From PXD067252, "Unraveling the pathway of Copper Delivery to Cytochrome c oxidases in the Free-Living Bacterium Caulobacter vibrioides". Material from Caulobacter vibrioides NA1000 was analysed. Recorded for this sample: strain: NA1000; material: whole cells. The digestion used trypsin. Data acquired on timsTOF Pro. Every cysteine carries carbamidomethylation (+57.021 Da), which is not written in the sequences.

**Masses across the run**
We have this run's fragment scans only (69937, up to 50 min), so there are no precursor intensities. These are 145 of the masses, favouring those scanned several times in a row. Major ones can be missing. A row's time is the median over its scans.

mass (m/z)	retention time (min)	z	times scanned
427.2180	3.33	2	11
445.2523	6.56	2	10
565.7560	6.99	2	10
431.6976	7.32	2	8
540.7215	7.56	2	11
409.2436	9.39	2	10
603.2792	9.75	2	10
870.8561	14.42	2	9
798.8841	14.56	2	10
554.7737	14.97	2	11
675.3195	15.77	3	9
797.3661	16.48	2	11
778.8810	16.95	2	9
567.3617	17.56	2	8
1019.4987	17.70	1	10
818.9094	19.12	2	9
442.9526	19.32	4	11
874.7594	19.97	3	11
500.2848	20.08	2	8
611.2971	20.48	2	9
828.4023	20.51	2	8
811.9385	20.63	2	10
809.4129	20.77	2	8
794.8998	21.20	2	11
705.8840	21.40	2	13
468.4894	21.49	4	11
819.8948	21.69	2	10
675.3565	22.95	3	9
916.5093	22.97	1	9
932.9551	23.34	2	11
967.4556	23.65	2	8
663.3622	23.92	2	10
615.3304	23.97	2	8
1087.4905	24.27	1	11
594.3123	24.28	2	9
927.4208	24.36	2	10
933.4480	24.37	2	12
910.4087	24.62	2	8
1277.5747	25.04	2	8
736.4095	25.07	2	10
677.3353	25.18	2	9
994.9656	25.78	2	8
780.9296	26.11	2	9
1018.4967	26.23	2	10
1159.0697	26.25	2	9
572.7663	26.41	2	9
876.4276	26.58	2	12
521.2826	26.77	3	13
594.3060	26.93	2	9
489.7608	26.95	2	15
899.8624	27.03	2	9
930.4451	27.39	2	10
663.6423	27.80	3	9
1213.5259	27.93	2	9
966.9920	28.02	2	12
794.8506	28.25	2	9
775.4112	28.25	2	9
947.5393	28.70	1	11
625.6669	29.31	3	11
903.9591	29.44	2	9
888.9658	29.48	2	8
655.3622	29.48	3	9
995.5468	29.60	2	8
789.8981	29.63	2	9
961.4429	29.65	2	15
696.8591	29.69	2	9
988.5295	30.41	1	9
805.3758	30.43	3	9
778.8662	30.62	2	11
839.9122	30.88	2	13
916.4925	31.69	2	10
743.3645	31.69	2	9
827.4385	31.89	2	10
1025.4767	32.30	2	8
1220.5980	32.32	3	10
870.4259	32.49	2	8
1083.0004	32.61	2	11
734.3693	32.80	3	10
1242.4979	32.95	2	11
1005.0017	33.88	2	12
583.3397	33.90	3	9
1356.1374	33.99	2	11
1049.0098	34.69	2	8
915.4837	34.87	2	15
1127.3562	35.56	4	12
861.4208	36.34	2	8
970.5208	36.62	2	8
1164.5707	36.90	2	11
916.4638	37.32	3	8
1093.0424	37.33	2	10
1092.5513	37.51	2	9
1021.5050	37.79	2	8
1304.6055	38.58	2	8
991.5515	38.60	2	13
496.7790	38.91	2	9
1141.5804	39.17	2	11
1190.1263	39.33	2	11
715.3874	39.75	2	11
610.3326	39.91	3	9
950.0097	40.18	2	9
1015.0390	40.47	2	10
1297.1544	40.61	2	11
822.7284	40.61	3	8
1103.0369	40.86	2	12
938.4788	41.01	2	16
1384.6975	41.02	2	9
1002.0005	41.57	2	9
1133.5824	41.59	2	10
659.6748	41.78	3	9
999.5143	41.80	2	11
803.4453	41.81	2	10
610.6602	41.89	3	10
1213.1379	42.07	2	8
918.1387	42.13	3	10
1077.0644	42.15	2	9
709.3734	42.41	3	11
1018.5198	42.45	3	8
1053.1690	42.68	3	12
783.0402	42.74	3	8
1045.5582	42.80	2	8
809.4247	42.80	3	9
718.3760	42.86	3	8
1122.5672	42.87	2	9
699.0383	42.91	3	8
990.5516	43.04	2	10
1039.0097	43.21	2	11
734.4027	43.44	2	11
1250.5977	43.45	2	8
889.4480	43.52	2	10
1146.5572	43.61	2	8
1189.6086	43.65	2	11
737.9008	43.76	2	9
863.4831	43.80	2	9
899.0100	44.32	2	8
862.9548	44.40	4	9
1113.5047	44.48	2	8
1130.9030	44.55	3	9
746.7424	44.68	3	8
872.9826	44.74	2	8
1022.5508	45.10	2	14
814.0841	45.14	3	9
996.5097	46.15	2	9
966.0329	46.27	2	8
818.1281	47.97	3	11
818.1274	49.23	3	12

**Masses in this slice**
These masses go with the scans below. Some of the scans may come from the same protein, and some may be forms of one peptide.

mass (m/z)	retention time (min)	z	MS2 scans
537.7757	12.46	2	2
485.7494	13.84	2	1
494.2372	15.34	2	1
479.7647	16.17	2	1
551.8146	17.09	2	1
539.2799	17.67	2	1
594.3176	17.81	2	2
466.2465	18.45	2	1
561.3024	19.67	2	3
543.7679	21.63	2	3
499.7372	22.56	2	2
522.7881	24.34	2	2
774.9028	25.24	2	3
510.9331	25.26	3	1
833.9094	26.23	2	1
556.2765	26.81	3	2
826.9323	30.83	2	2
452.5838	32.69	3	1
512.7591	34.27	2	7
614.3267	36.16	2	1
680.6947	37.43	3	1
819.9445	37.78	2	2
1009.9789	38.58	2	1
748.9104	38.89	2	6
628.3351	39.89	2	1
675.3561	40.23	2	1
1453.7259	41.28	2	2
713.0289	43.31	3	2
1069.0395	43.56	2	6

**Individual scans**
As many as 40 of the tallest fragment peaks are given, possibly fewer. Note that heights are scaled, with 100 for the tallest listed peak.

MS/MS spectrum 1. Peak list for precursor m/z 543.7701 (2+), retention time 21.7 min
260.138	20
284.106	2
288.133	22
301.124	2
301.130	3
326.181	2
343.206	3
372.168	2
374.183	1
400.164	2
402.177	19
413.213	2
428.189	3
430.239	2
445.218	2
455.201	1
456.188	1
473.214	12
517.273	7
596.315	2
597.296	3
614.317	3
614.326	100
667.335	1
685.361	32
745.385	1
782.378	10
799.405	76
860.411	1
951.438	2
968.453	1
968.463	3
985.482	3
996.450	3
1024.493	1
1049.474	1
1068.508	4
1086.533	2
What each peak is: y3 +PAR 343.21 | y4 +S 430.24 | y5 +S 517.27 | y6 +P 614.33 | y7 +A 685.36 | y8 +N 799.41 | y9 +W 985.48 | b2 +TW 288.13 | b3 +N 402.18 | b4 +A 473.21 | y3-NH3 326.18 | y4-NH3 413.21 | y6-H2O 596.32 | y6-NH3 597.30 | y8-NH3 782.38 | y9-NH3 968.46 | b4-H2O 455.20 | b4-NH3 456.19 | a2 260.14 | a3 374.18 | a4 445.22 | precursor 1086.53 | int WN 301.13 | int WNA 372.17
Candidates:
* TWNAPSSPAR, 99%
From: TspO protein (CCNA_03369, A0A0H3CEQ4)

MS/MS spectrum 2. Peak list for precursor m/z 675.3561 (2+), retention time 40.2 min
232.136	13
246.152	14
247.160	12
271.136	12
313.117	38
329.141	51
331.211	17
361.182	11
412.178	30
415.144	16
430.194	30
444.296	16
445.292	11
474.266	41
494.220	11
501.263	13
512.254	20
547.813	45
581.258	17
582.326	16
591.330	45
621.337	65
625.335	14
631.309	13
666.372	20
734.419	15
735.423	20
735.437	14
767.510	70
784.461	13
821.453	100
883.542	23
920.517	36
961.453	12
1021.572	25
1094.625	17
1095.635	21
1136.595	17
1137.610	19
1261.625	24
What each peak is: y2 +AR 246.15 | y3 +D 361.18 | y4 +L 474.27 | y5 +F 621.34 | y6 +L 734.42 | y7 +S 821.45 | y8 +V 920.52 | y9 +T 1021.57 | y10 +D 1136.60 | b3 +VND 329.14 | b4 +T 430.19 | b4-H2O 412.18
Candidates:
* VNDTVSLFLDAR, 99%
From: TonB dependent receptor (CCNA_03615, A0A0H3CDK2)

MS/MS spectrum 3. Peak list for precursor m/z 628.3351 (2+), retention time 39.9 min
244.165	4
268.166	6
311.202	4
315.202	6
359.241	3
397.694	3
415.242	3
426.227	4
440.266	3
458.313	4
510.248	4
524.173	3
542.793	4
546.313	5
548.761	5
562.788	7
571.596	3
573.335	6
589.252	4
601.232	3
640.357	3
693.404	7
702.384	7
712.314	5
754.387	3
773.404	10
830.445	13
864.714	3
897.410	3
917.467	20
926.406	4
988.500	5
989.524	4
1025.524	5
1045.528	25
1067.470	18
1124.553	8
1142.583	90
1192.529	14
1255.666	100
What each peak is: y3 +LAR 359.24 | y4 +V 458.31 | y5 +D 573.34 | y6 +E 702.38 | y7 +A 773.40 | y8 +G 830.45 | y9 +S 917.47 | y10 +A 988.50 | y11 +G 1045.53 | y12 +P 1142.58 | b3 +LPG 268.17 | b5 +AS 426.23 | y12-H2O 1124.55 | y12-H2O++ 562.79 | precursor 1255.67
Candidates:
* LPGASGAEDVLAR, 99%
From: PspA/IM30 family regulatory protein (CCNA_02447, A0A0H3CC43)

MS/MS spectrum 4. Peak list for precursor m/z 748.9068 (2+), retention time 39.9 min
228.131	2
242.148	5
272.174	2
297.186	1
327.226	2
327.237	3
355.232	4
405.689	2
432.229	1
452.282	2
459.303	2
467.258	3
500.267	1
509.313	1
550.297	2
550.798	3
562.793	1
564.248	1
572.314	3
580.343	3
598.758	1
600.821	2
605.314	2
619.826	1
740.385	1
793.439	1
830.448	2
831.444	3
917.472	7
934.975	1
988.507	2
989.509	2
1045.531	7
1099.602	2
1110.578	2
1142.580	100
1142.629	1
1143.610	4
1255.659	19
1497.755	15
Compared with scan 3, this peptide measures about 241.14 Da heavier. Shared peaks include scan 3's y8, y9, y10, y11 and y12. Moved by the same mass: scan 3's b3 to 509.31 (b6 here).
What each peak is: y8 830.45 | y9 +S 917.47 | y10 +A 988.51 | y11 +G 1045.53 | y12 +P 1142.58 | y13 +L 1255.66 | b3 +AGI 242.15 | b4 +L 355.23 | b5 +P 452.28 | b6 +G 509.31 | b7 +A 580.34 | y12-H2O++ 562.79 | y13-NH3++ 619.83 | a4 327.24 | precursor-NH3++ 740.39 | y10 isotope 989.51
Candidates:
* AGILPGASGAEDVLAR, 90%
From: PspA/IM30 family regulatory protein (CCNA_02447, A0A0H3CC43)

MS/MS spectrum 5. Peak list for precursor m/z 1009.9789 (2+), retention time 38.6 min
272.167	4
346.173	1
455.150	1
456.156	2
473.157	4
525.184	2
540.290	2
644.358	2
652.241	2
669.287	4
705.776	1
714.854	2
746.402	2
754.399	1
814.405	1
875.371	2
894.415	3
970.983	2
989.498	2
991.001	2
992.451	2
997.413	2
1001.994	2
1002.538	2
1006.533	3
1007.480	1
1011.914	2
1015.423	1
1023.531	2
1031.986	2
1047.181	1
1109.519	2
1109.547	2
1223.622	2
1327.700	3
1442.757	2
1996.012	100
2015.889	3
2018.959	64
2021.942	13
What each peak is: y5 644.36 | y9 1109.55 | b7 669.29 | b5-H2O 455.15 | precursor 2018.96
Candidates:
* QDGGDPVQLSNYTCVIPR, 90%
From: Lipoprotein (CCNA_02021, A0A0H3CAX4)

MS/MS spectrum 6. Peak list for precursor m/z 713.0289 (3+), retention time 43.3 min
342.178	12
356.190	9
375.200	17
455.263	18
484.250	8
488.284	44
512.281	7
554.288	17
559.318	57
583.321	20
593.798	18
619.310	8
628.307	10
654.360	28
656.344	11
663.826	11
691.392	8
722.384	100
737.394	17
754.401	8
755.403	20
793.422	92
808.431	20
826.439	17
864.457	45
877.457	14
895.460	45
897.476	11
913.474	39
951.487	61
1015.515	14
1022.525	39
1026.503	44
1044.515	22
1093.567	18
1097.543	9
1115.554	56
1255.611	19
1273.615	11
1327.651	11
What each peak is: y3 +EAR 375.20 | y4 +L 488.28 | y5 +A 559.32 | y6 +Y 722.38 | y7 +A 793.42 | y8 +A 864.46 | y9 +S 951.49 | y10 +A 1022.53 | y11 +A 1093.57 | b4 342.18 | b5 +L 455.26 | b6 +G 512.28 | b7 +A 583.32 | b8 +A 654.36 | b9 +T 755.40 | b10 +A 826.44 | b11 +S 913.47 | b12 +M 1044.52 | b13 +A 1115.55 | b15 +AS 1273.62 | b9-H2O 737.39 | b10-H2O 808.43 | b11-H2O 895.46 | b12-H2O 1026.50 | b13-H2O 1097.54 | b15-H2O 1255.61 | b16-NH3 1327.65 | int GGQL 356.19
Candidates:
* VGGQLGAATASMAASAAYALEAR, 99%
From: TspO protein (CCNA_03369, A0A0H3CEQ4)

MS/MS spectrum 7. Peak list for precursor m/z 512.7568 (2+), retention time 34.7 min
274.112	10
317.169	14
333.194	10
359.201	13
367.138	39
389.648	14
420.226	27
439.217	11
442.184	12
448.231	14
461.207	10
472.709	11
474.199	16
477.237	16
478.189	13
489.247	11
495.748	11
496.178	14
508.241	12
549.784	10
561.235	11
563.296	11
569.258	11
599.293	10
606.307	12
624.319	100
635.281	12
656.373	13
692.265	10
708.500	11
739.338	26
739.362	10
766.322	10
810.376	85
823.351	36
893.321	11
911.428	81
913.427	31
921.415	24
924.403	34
What each peak is: y2 +WK 333.19 | y3 +S 420.23 | y4 +G 477.24 | y5 +F 624.32 | y6 +D 739.34 | y7 +A 810.38 | y8 +T 911.43 | y5-H2O 606.31
Candidates:
* LTADFGSWK, 99%
From: Chitooligosaccharide deacetylase (CCNA_01180, A0A0H3C7H9)

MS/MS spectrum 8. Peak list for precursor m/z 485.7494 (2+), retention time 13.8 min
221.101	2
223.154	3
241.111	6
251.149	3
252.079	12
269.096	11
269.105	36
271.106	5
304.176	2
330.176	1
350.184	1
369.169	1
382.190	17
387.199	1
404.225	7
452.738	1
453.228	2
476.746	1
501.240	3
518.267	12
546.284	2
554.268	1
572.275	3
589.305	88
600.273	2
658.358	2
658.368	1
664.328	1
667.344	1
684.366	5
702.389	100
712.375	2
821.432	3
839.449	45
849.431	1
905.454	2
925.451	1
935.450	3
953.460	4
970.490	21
What each peak is: y4 404.23 | y5 +N 518.27 | y6 +A 589.31 | y7 +I 702.39 | y8 +H 839.45 | b2 +MH 269.11 | b3 +I 382.19 | b4 +A 453.23 | y3-NH3 330.18 | y4-NH3 387.20 | y5-NH3 501.24 | y6-NH3 572.28 | y8-H2O 821.43 | a2 241.11 | precursor-H2O++ 476.75 | precursor 970.49 | int HI-CO 223.15 | int HI 251.15
Candidates:
* MHIANGTAR, 99%
From: TspO protein (CCNA_03369, A0A0H3CEQ4)

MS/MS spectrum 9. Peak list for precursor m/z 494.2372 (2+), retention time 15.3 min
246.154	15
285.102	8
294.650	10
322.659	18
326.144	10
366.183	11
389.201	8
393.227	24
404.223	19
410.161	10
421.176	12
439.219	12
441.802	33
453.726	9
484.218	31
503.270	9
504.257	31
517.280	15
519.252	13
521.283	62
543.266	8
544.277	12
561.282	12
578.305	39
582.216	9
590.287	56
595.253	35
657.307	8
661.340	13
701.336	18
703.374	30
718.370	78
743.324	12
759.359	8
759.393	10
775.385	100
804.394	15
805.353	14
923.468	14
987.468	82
What each peak is: y2 +AR 246.15 | y4 +GT 404.22 | y5 +N(deam) 519.25 | y6 +A 590.29 | y7 +I 703.37 | b2 +M(ox)H 285.10 | precursor 987.47
Candidates:
* M(ox)HIAN(deam)GTAR, 98%
From: TspO protein (CCNA_03369, A0A0H3CEQ4)

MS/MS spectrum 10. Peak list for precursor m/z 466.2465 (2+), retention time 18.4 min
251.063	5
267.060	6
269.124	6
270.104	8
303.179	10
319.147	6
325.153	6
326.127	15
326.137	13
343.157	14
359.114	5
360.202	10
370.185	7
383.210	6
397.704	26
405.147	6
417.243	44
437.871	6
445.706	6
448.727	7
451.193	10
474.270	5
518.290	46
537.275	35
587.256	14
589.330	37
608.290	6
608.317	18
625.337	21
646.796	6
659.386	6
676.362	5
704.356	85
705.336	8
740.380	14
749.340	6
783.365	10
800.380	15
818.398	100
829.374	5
What each peak is: y3 +IER 417.24 | y4 +T 518.29 | y5 +A 589.33 | y6 +D 704.36 | y7 +N 818.40 | b3 +LND 343.16 | y7-H2O 800.38 | b3-H2O 325.15 | b3-NH3 326.14
Candidates:
* LNDATIER, 99%
From: Delta-aminolevulinic acid dehydratase (CCNA_01409, A0A0H3C809)

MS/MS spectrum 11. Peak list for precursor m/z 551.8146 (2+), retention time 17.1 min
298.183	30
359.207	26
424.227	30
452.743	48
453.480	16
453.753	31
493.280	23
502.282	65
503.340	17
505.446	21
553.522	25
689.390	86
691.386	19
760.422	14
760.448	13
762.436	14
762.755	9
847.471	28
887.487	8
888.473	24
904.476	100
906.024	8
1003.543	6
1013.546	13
What each peak is: y6 689.39 | y7 +A 760.42 | y8 +S 847.47 | y8++ 424.23 | y9 +G 904.48 | y9++ 452.74 | y10 +V 1003.54 | y10++ 502.28 | y10-H2O++ 493.28
Candidates:
* VVGSAADSLKR, 99%
From: PspA/IM30 family regulatory protein (CCNA_02447, A0A0H3CC43)

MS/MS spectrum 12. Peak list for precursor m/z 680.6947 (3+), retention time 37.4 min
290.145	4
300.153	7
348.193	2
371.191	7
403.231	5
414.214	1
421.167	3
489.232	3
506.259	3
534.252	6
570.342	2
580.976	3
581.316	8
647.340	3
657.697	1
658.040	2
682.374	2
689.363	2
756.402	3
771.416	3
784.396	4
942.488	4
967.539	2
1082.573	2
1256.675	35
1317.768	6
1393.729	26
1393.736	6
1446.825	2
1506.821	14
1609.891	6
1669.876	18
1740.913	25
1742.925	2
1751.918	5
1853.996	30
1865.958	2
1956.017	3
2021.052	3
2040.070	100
What each peak is: y2 +DR 290.15 | y6 771.42 | y10 1256.68 | y11 +H 1393.74 | y12 +L 1506.82 | y13 +Y 1669.88 | y14 +A 1740.91 | y14+++ 580.98 | y15 +I 1854.00 | b3 +GEI 300.15 | b4 +A 371.19 | b5 +Y 534.25 | b6 +L 647.34 | b7 +H 784.40 | b16 1865.96 | a5 506.26 | a7 756.40 | precursor 2040.07 | int IAY 348.19 | int YLH 414.21
Candidates:
* GEIAYLHPQFIPIRDDR, 99%
From: Chitooligosaccharide deacetylase (CCNA_01180, A0A0H3C7H9)

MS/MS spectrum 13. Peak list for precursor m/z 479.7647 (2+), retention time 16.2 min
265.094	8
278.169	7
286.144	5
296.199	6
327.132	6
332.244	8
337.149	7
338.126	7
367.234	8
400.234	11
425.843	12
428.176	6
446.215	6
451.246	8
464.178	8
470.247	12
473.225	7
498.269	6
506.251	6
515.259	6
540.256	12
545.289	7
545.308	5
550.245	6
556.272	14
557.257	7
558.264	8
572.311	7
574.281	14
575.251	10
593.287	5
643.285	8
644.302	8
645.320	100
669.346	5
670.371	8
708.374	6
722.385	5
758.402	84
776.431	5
What each peak is: y5 574.28 | y6 +A 645.32 | y7 +I 758.40 | y5-H2O 556.27 | y5-NH3 557.26 | b3-H2O 296.20 | b4-H2O 367.23 | int QTDT(-h2o) 428.18
Candidates:
* TVIAQTDT(-h2o)K, 15%
* TVIAQT(-h2o)DTK, 15%
* TVIAQTD(-h2o)TK, 5%
The doubt is over which residue is modified.
From: PspA/IM30 family regulatory protein (CCNA_02447, A0A0H3CC43), if the peptide is right

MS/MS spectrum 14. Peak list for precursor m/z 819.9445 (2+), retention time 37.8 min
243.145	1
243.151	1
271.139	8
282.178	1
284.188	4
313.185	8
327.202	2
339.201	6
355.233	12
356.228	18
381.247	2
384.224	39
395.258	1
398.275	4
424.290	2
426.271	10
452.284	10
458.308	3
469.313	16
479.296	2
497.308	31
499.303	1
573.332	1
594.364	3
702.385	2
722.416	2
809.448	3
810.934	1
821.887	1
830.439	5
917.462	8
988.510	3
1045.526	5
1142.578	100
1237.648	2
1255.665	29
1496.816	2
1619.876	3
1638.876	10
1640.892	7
Against scan 4, this peptide measures about 142.08 Da heavier. Recurring here: that scan's y8, y9, y10, y11, y12 and y13. Moved by the same mass: that scan's b3 to 384.22 (b5 here), b4 to 497.31 (b6 here), b5 to 594.36 (b7 here), b7 to 722.42 (b9 here).
What each peak is: y4 458.31 | y5 +D 573.33 | y6 +E 702.39 | y8 +GA 830.44 | y9 +S 917.46 | y10 +A 988.51 | y11 +G 1045.53 | y12 +P 1142.58 | y13 +L 1255.67 | y16 +AGI 1496.82 | b4 271.14 | b5 +I 384.22 | b6 +L 497.31 | b7 +P 594.36 | b9 +GA 722.42 | b10 +S 809.45 | y13-H2O 1237.65 | b6-H2O 479.30 | a4 243.15 | a5 356.23 | a6 469.31 | precursor-H2O++ 810.93 | precursor 1638.88 | int AAGI 313.19 | int LPGA 339.20 | int AGIL 355.23 | int GILP 381.25
Candidates:
* AAAGILPGASGAEDVLAR, 99%
From: PspA/IM30 family regulatory protein (CCNA_02447, A0A0H3CC43)

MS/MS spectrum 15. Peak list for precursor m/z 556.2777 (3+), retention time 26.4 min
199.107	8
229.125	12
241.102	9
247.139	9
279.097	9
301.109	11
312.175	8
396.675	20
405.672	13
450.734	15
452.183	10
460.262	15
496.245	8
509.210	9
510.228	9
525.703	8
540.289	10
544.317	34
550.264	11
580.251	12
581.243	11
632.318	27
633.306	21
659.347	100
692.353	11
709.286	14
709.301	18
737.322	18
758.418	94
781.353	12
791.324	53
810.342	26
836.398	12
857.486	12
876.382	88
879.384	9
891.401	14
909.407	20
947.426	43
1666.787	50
What each peak is: y5 544.32 | y6 +D 659.35 | y7 +V 758.42 | y8 +V 857.49 | b5 452.18 | b6 +G 509.21 | b7 +A 580.25 | b8 +Q(deam) 709.29 | b9 +T 810.34 | b9++ 405.67 | b10 +V 909.41 | b9-H2O++ 396.68 | b10-H2O 891.40 | precursor-H2O+++ 550.26
Candidates:
* GAAHDGAQ(deam)TVVDANALR, 99%
From: PspA/IM30 family regulatory protein (CCNA_02447, A0A0H3CC43)

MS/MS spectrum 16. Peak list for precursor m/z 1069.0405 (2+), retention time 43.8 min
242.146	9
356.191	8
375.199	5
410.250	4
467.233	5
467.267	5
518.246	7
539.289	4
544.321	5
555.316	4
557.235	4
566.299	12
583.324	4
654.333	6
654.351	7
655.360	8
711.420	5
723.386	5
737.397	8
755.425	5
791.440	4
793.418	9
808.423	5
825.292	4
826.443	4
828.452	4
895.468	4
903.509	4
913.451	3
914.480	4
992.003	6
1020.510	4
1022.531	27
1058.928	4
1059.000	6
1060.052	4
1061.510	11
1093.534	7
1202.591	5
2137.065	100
Same neutral mass as scan 6, at another charge and at about the same time. Shared peaks include that scan's b7, b8, b10, y3, y7 and y10.
What each peak is: y3 +EAR 375.20 | y7 793.42 | y10 +ASA 1022.53 | b7 583.32 | b8 +A 654.35 | b10 +TA 826.44 | b7-NH3 566.30 | b9-H2O 737.40 | b10-H2O 808.42 | b11-H2O 895.47 | precursor-H2O++ 1060.05 | precursor 2137.07 | int GGQL 356.19
Candidates:
* VGGQLGAATASMAASAAYALEAR, 90%
From: TspO protein (CCNA_03369, A0A0H3CEQ4)

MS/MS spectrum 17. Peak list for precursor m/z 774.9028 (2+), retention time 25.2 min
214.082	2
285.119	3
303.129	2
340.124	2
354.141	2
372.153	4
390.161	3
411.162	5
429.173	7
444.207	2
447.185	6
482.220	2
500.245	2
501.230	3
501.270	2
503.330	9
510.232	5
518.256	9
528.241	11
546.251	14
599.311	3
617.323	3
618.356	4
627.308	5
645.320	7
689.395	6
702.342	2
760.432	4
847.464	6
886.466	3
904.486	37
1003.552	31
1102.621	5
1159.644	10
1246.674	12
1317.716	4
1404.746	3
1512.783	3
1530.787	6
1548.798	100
Compared with scan 11, the neutral mass is about 446.18 Da heavier. Shared peaks include that scan's y6, y7, y8, y9 and y10.
What each peak is: y4 503.33 | y5 +D 618.36 | y6 +A 689.40 | y7 +A 760.43 | y8 +S 847.46 | y9 +G 904.49 | y10 +V 1003.55 | y11 +V 1102.62 | y12 +G 1159.64 | y13 +S 1246.67 | y14 +A 1317.72 | y15 +S 1404.75 | b4 303.13 | b5 +S 390.16 | b6 +G 447.19 | b7 +V 546.25 | b8 +V 645.32 | b9 +G 702.34 | y9-H2O 886.47 | b3-H2O 214.08 | b4-H2O 285.12 | b5-H2O 372.15 | b6-H2O 429.17 | b7-H2O 528.24 | b8-H2O 627.31 | a7 518.26 | a8 617.32 | precursor 1548.80
Candidates:
* SGSASGVVGSAADSLKR, 99%
From: PspA/IM30 family regulatory protein (CCNA_02447, A0A0H3CC43)

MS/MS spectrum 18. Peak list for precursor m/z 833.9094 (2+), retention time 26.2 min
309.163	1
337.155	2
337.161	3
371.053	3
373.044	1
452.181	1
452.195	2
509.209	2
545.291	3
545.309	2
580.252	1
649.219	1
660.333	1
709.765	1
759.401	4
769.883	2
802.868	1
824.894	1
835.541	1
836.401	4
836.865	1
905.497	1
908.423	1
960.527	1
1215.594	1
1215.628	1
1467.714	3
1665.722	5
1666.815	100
What each peak is: y5 545.31 | y6 +D 660.33 | y7 +V 759.40 | y12 1215.63 | y14 +HD 1467.71 | y15++ +A 769.88 | b4 337.16 | b5 +D 452.20 | b6 +G 509.21 | b7 +A 580.25 | b10 +QTV 908.42 | precursor-H2O++ 824.89 | precursor 1666.82
Candidates:
* GAAHDGAQTVVDAN(deam)ALR, 90%
From: PspA/IM30 family regulatory protein (CCNA_02447, A0A0H3CC43)

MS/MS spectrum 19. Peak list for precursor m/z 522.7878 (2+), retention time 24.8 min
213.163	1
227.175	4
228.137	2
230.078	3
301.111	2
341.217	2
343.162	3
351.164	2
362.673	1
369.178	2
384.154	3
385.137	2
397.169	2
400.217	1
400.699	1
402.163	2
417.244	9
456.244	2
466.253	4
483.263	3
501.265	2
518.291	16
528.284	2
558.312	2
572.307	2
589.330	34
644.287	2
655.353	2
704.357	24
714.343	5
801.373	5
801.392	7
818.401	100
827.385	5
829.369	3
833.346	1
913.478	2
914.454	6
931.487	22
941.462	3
Compared with scan 10, this peptide measures about 113.08 Da heavier. The peaks in common include that scan's y3, y4, y5, y6 and y7. Shifted by that mass: scan 10's b3 to 456.24 (b4 here).
What each peak is: y3 +IER 417.24 | y4 +T 518.29 | y5 +A 589.33 | y6 +D 704.36 | y7 +N 818.40 | y8 +L 931.49 | y8++ 466.25 | b2 +IL 227.18 | b3 +N 341.22 | b4 +D 456.24 | y3-NH3 400.22 | y4-NH3 501.27 | y5-NH3 572.31 | y7-NH3 801.37 | y7-H2O++ 400.70 | y8-H2O 913.48 | y8-NH3 914.45 | int ND 230.08 | int NDA 301.11 | int LND 343.16 | int NDAT 402.16
Candidates:
* ILNDATIER, 99%
From: Delta-aminolevulinic acid dehydratase (CCNA_01409, A0A0H3C809)

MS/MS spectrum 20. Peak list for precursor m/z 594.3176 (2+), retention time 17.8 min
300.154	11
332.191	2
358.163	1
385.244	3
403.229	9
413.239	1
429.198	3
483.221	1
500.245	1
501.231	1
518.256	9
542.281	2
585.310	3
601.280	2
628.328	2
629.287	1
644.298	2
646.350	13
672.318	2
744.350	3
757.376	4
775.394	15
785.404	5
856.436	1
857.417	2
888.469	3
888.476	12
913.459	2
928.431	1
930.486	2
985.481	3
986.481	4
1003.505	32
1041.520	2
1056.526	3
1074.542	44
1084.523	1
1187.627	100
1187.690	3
What each peak is: y3 +GQK 332.19 | y4 +A 403.23 | y5 +D 518.26 | y6 +K 646.35 | y7 +E 775.39 | y8 +L 888.48 | y9 +D 1003.51 | y10 +A 1074.54 | b3 +IAD 300.15 | b4 +L 413.24 | b5 +E 542.28 | b7 +KD 785.40 | b8 +A 856.44 | b9 +G 913.46 | b10 +Q 1041.52 | y5-H2O 500.25 | y5-NH3 501.23 | y7-H2O 757.38 | y9-NH3 986.48 | y10-H2O 1056.53 | a4 385.24 | precursor-H2O++ 585.31 | precursor 1187.63 | int DLE 358.16 | int ADLE 429.20
Candidates:
* IADLEKDAGQK, 99%
From: PspA/IM30 family regulatory protein (CCNA_02447, A0A0H3CC43)

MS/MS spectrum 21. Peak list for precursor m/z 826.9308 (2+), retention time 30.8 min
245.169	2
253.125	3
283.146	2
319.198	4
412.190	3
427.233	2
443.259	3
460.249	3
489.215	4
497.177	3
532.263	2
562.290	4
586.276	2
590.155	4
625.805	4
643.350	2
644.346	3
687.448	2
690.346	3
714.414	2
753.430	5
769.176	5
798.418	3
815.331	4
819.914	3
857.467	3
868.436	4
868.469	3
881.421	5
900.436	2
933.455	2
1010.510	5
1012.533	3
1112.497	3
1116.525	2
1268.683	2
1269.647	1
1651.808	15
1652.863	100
What each peak is: y7 753.43 | y8 +D 868.44 | y10 +AA 1010.51 | b7 643.35 | b10 +AAD 900.44 | b12 +PD 1112.50 | b14-H2O++ 625.81
Candidates:
* KDAAGSIAADPDGVIPR, 60%
From: Delta-aminolevulinic acid dehydratase (CCNA_01409, A0A0H3C809), if the peptide is right

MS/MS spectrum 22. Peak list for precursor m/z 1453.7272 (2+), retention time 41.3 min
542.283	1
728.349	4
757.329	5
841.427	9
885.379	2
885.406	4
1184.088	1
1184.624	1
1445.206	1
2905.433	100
What each peak is: no assignments
Candidates: unidentified

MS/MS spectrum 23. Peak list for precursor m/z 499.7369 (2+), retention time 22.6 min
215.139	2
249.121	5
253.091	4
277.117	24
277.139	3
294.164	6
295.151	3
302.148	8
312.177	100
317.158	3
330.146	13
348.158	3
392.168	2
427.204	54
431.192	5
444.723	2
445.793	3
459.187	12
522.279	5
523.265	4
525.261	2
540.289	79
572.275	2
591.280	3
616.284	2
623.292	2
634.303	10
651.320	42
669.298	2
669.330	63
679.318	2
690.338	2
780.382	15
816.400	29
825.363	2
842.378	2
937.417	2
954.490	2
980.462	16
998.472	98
What each peak is: y2 +HR 312.18 | y3 +D 427.20 | y4 +L 540.29 | y5 +E 669.33 | y6 +F 816.40 | b3 +E(-h2o)AF 330.15 | b4 +E 459.19 | b5 +L 572.28 | y2-NH3 295.15 | y4-H2O 522.28 | y4-NH3 523.27 | y5-H2O 651.32 | a3 302.15 | a4 431.19 | precursor 998.47 | int FE-CO 249.12 | int DH 253.09 | int FE 277.12 | int AFE 348.16
Candidates:
* E(-h2o)AFELDHR, 80%
* EAFE(-h2o)LDHR, 10%
The doubt is over which residue is modified.
From: TspO protein (CCNA_03369, A0A0H3CEQ4)

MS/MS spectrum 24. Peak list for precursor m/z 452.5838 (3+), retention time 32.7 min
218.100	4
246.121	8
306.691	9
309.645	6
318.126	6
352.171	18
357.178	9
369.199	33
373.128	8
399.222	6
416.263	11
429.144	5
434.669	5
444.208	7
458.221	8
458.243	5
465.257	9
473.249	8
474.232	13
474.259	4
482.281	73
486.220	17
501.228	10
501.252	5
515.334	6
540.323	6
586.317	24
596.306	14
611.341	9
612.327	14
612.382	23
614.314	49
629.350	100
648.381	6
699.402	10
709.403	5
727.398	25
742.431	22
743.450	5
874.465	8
What each peak is: y3 +GHR 369.20 | y4 +L 482.28 | y5 +F 629.35 | y6 +I 742.43 | b4 444.21 | b5 +G 501.23 | b6 +L 614.31 | b7 +I 727.40 | b8 +F 874.47 | y3-NH3 352.17 | y4-NH3 465.26 | y5-NH3 612.33 | b6-H2O 596.31 | a6 586.32 | a7 699.40 | int ADGL 357.18 | int DGLI 399.22
Candidates:
* KEADGLIFLGHR, 99%
From: LacI-family transcriptional regulator (CCNA_01699, A0A0H3CA26)

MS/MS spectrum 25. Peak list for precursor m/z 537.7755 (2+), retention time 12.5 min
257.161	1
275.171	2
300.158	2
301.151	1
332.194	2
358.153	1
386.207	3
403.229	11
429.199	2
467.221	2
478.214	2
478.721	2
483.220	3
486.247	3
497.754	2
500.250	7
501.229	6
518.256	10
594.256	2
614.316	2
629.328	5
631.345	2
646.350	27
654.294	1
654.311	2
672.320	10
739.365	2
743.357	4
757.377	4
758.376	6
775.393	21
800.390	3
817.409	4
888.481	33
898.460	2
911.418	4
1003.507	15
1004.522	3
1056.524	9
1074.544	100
Against scan 20, this peptide measures about 113.08 Da lighter. The peaks in common include scan 20's y3, y4, y5, y6, y7, y8 and y9. Shifted by that mass: scan 20's b4 to 300.16 (b3 here), b5 to 429.20 (b4 here), b7 to 672.32 (b6 here), b8 to 743.36 (b7 here).
What each peak is: y2 +QK 275.17 | y3 +G 332.19 | y4 +A 403.23 | y5 +D 518.26 | y6 +K 646.35 | y7 +E 775.39 | y8 +L 888.48 | y9 +D 1003.51 | b3 +ADL 300.16 | b4 +E 429.20 | b6 +KD 672.32 | b7 +A 743.36 | y2-H2O 257.16 | y4-NH3 386.21 | y5-H2O 500.25 | y5-NH3 501.23 | y6-NH3 629.33 | y7-H2O 757.38 | y7-NH3 758.38 | b6-H2O 654.31 | b9-NH3 911.42 | precursor 1074.54
Candidates:
* ADLEKDAGQK, 99%
From: PspA/IM30 family regulatory protein (CCNA_02447, A0A0H3CC43)

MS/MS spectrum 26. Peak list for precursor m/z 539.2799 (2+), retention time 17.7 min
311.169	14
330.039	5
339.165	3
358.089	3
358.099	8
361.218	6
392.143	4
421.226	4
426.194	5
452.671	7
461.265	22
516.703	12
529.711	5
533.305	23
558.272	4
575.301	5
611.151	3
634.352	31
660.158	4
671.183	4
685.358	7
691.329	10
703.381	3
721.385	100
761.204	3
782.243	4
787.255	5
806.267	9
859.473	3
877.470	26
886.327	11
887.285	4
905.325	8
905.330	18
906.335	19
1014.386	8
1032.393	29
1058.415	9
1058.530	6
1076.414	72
What each peak is: y3 +VSR 361.22 | y5 +AT 533.31 | y6 +T 634.35 | y7 +S 721.39 | y9 +GV 877.47 | y7-H2O 703.38 | y9-H2O 859.47 | b4-H2O 339.17 | b5-H2O 426.19
Candidates:
* EAGVSTATVSR, 99%
From: LacI-family transcriptional regulator (CCNA_01699, A0A0H3CA26)

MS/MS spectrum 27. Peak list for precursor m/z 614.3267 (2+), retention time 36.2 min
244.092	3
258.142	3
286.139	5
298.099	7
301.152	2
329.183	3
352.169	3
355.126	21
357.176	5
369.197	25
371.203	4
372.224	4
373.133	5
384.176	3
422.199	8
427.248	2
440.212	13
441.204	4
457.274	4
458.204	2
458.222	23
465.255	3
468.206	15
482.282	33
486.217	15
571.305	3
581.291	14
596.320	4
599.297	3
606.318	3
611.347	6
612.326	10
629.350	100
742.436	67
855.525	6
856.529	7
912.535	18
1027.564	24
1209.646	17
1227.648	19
Against scan 24, this peptide measures about 128.09 Da lighter. The peaks in common include that scan's y3, y4, y5 and y6. Moved by the same mass: that scan's b5 to 373.13 (b4 here), b6 to 486.22 (b5 here), b7 to 599.30 (b6 here).
What each peak is: y3 +GHR 369.20 | y4 +L 482.28 | y5 +F 629.35 | y6 +I 742.44 | y7 +L 855.53 | y8 +G 912.54 | y9 +D 1027.56 | b4 373.13 | b5 +L 486.22 | b6 +I 599.30 | y3-NH3 352.17 | y4-NH3 465.26 | y5-NH3 612.33 | b3-H2O 298.10 | b4-H2O 355.13 | b5-H2O 468.21 | b6-H2O 581.29 | a5 458.22 | a6 571.31 | precursor 1227.65 | int ADG 244.09 | int DGL 286.14 | int ADGL 357.18
Candidates:
* EADGLIFLGHR, 99%
From: LacI-family transcriptional regulator (CCNA_01699, A0A0H3CA26)

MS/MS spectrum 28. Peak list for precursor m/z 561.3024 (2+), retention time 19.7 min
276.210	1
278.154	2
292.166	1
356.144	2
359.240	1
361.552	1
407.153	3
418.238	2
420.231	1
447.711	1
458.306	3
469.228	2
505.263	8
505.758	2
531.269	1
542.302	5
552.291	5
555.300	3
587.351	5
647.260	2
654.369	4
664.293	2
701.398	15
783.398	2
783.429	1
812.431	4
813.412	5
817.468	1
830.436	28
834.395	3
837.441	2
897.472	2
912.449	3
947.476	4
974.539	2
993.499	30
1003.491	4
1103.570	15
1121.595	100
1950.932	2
What each peak is: no assignments
Candidates: unknown
A peptide near this m/z would explain some peaks: LPEEVHGVSR, charge 2, m/z 561.80; its peaks: y4 418.24 | b4 469.23 | y5 555.30 | y6 654.37 | y8 912.45

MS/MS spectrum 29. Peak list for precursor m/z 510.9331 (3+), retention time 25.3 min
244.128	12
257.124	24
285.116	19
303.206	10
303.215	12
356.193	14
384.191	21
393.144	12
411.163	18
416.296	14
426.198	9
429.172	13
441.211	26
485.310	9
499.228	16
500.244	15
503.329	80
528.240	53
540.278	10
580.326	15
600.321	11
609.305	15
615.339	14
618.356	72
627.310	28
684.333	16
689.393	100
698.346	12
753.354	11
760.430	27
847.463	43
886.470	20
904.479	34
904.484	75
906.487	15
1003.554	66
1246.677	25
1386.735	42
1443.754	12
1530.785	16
What each peak is: y2 +KR 303.22 | y3 +L 416.30 | y4 +S 503.33 | y5 +D 618.36 | y6 +A 689.39 | y7 +A 760.43 | y8 +S 847.46 | y9 +G 904.48 | y10 +V 1003.55 | y12++ +GV 580.33 | y13 +S 1246.68 | y15 +S(-h2o)A 1386.74 | y16 +G 1443.75 | b4 285.12 | b6 +SG 429.17 | b7 +V 528.24 | b8 +V 627.31 | b9 +G 684.33 | y9-H2O 886.47 | b6-H2O 411.16 | b8-H2O 609.31 | b10-H2O 753.35 | a4 257.12 | a7 500.24 | precursor 1530.79 | int SGV 244.13
Candidates:
* SGS(-h2o)ASGVVGSAADSLKR, 35%
* S(-h2o)GSASGVVGSAADSLKR, 35%
* SGSAS(-h2o)GVVGSAADSLKR, 20%
The doubt is over which residue is modified.
From: PspA/IM30 family regulatory protein (CCNA_02447, A0A0H3CC43)

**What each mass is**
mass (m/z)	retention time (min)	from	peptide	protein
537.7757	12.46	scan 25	ADLEKDAGQK	PspA/IM30 family regulatory protein (A0A0H3CC43)
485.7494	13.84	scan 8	MHIANGTAR	TspO protein (A0A0H3CEQ4)
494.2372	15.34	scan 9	M(ox)HIAN(deam)GTAR	TspO protein (A0A0H3CEQ4)
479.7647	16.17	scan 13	TVIAQTDT(-h2o)K (only a guess)	PspA/IM30 family regulatory protein (A0A0H3CC43), if the peptide is right
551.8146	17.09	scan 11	VVGSAADSLKR	PspA/IM30 family regulatory protein (A0A0H3CC43)
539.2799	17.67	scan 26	EAGVSTATVSR	LacI-family transcriptional regulator (A0A0H3CA26)
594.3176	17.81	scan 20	IADLEKDAGQK	PspA/IM30 family regulatory protein (A0A0H3CC43)
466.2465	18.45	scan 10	LNDATIER	Delta-aminolevulinic acid dehydratase (A0A0H3C809)
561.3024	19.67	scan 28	no label	-
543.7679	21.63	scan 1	TWNAPSSPAR	TspO protein (A0A0H3CEQ4)
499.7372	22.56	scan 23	E(-h2o)AFELDHR (site uncertain)	TspO protein (A0A0H3CEQ4)
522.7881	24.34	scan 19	ILNDATIER	Delta-aminolevulinic acid dehydratase (A0A0H3C809)
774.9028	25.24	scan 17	SGSASGVVGSAADSLKR	PspA/IM30 family regulatory protein (A0A0H3CC43)
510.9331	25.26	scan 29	SGS(-h2o)ASGVVGSAADSLKR (site uncertain)	PspA/IM30 family regulatory protein (A0A0H3CC43)
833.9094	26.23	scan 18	GAAHDGAQTVVDAN(deam)ALR	PspA/IM30 family regulatory protein (A0A0H3CC43)
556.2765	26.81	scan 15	GAAHDGAQ(deam)TVVDANALR	PspA/IM30 family regulatory protein (A0A0H3CC43)
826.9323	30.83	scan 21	KDAAGSIAADPDGVIPR (uncertain)	Delta-aminolevulinic acid dehydratase (A0A0H3C809), if the peptide is right
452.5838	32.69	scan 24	KEADGLIFLGHR	LacI-family transcriptional regulator (A0A0H3CA26)
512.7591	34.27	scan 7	LTADFGSWK	Chitooligosaccharide deacetylase (A0A0H3C7H9)
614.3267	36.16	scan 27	EADGLIFLGHR	LacI-family transcriptional regulator (A0A0H3CA26)
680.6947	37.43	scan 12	GEIAYLHPQFIPIRDDR	Chitooligosaccharide deacetylase (A0A0H3C7H9)
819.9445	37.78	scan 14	AAAGILPGASGAEDVLAR	PspA/IM30 family regulatory protein (A0A0H3CC43)
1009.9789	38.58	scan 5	QDGGDPVQLSNYTCVIPR	Lipoprotein (A0A0H3CAX4)
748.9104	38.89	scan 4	AGILPGASGAEDVLAR	PspA/IM30 family regulatory protein (A0A0H3CC43)
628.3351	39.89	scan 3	LPGASGAEDVLAR	PspA/IM30 family regulatory protein (A0A0H3CC43)
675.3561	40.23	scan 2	VNDTVSLFLDAR	TonB dependent receptor (A0A0H3CDK2)
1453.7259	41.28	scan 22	no label	-
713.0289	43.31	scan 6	VGGQLGAATASMAASAAYALEAR	TspO protein (A0A0H3CEQ4)
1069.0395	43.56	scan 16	VGGQLGAATASMAASAAYALEAR	TspO protein (A0A0H3CEQ4)

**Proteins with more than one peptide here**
- Scans 1, 6, 8, 9, 16 and 23: 4 peptides of TspO protein (CCNA_03369, A0A0H3CEQ4). These scans cover residues 1-9, 17-24, 100-109 and 134-156 of its 191 residues.
- Scans 3, 4, 11, 14, 15, 17, 18, 20, 25 and 29: 8 peptides of PspA/IM30 family regulatory protein (CCNA_02447, A0A0H3CC43). These scans cover residues 13-29, 96-106, 158-174 and 206-223 of its 252 residues. Scan 13 may belong here too.
- Scans 7 and 12: 2 peptides of Chitooligosaccharide deacetylase (CCNA_01180, A0A0H3C7H9). These scans cover residues 383-399 and 593-601 of its 725 residues.
- Scans 10 and 19: 2 peptides of Delta-aminolevulinic acid dehydratase (CCNA_01409, A0A0H3C809). These scans cover residues 145-153 of its 334 residues. Scan 21 may belong here too.
- Scans 24, 26 and 27: 3 peptides of LacI-family transcriptional regulator (CCNA_01699, A0A0H3CA26). These scans cover residues 10-20 and 114-125 of its 335 residues.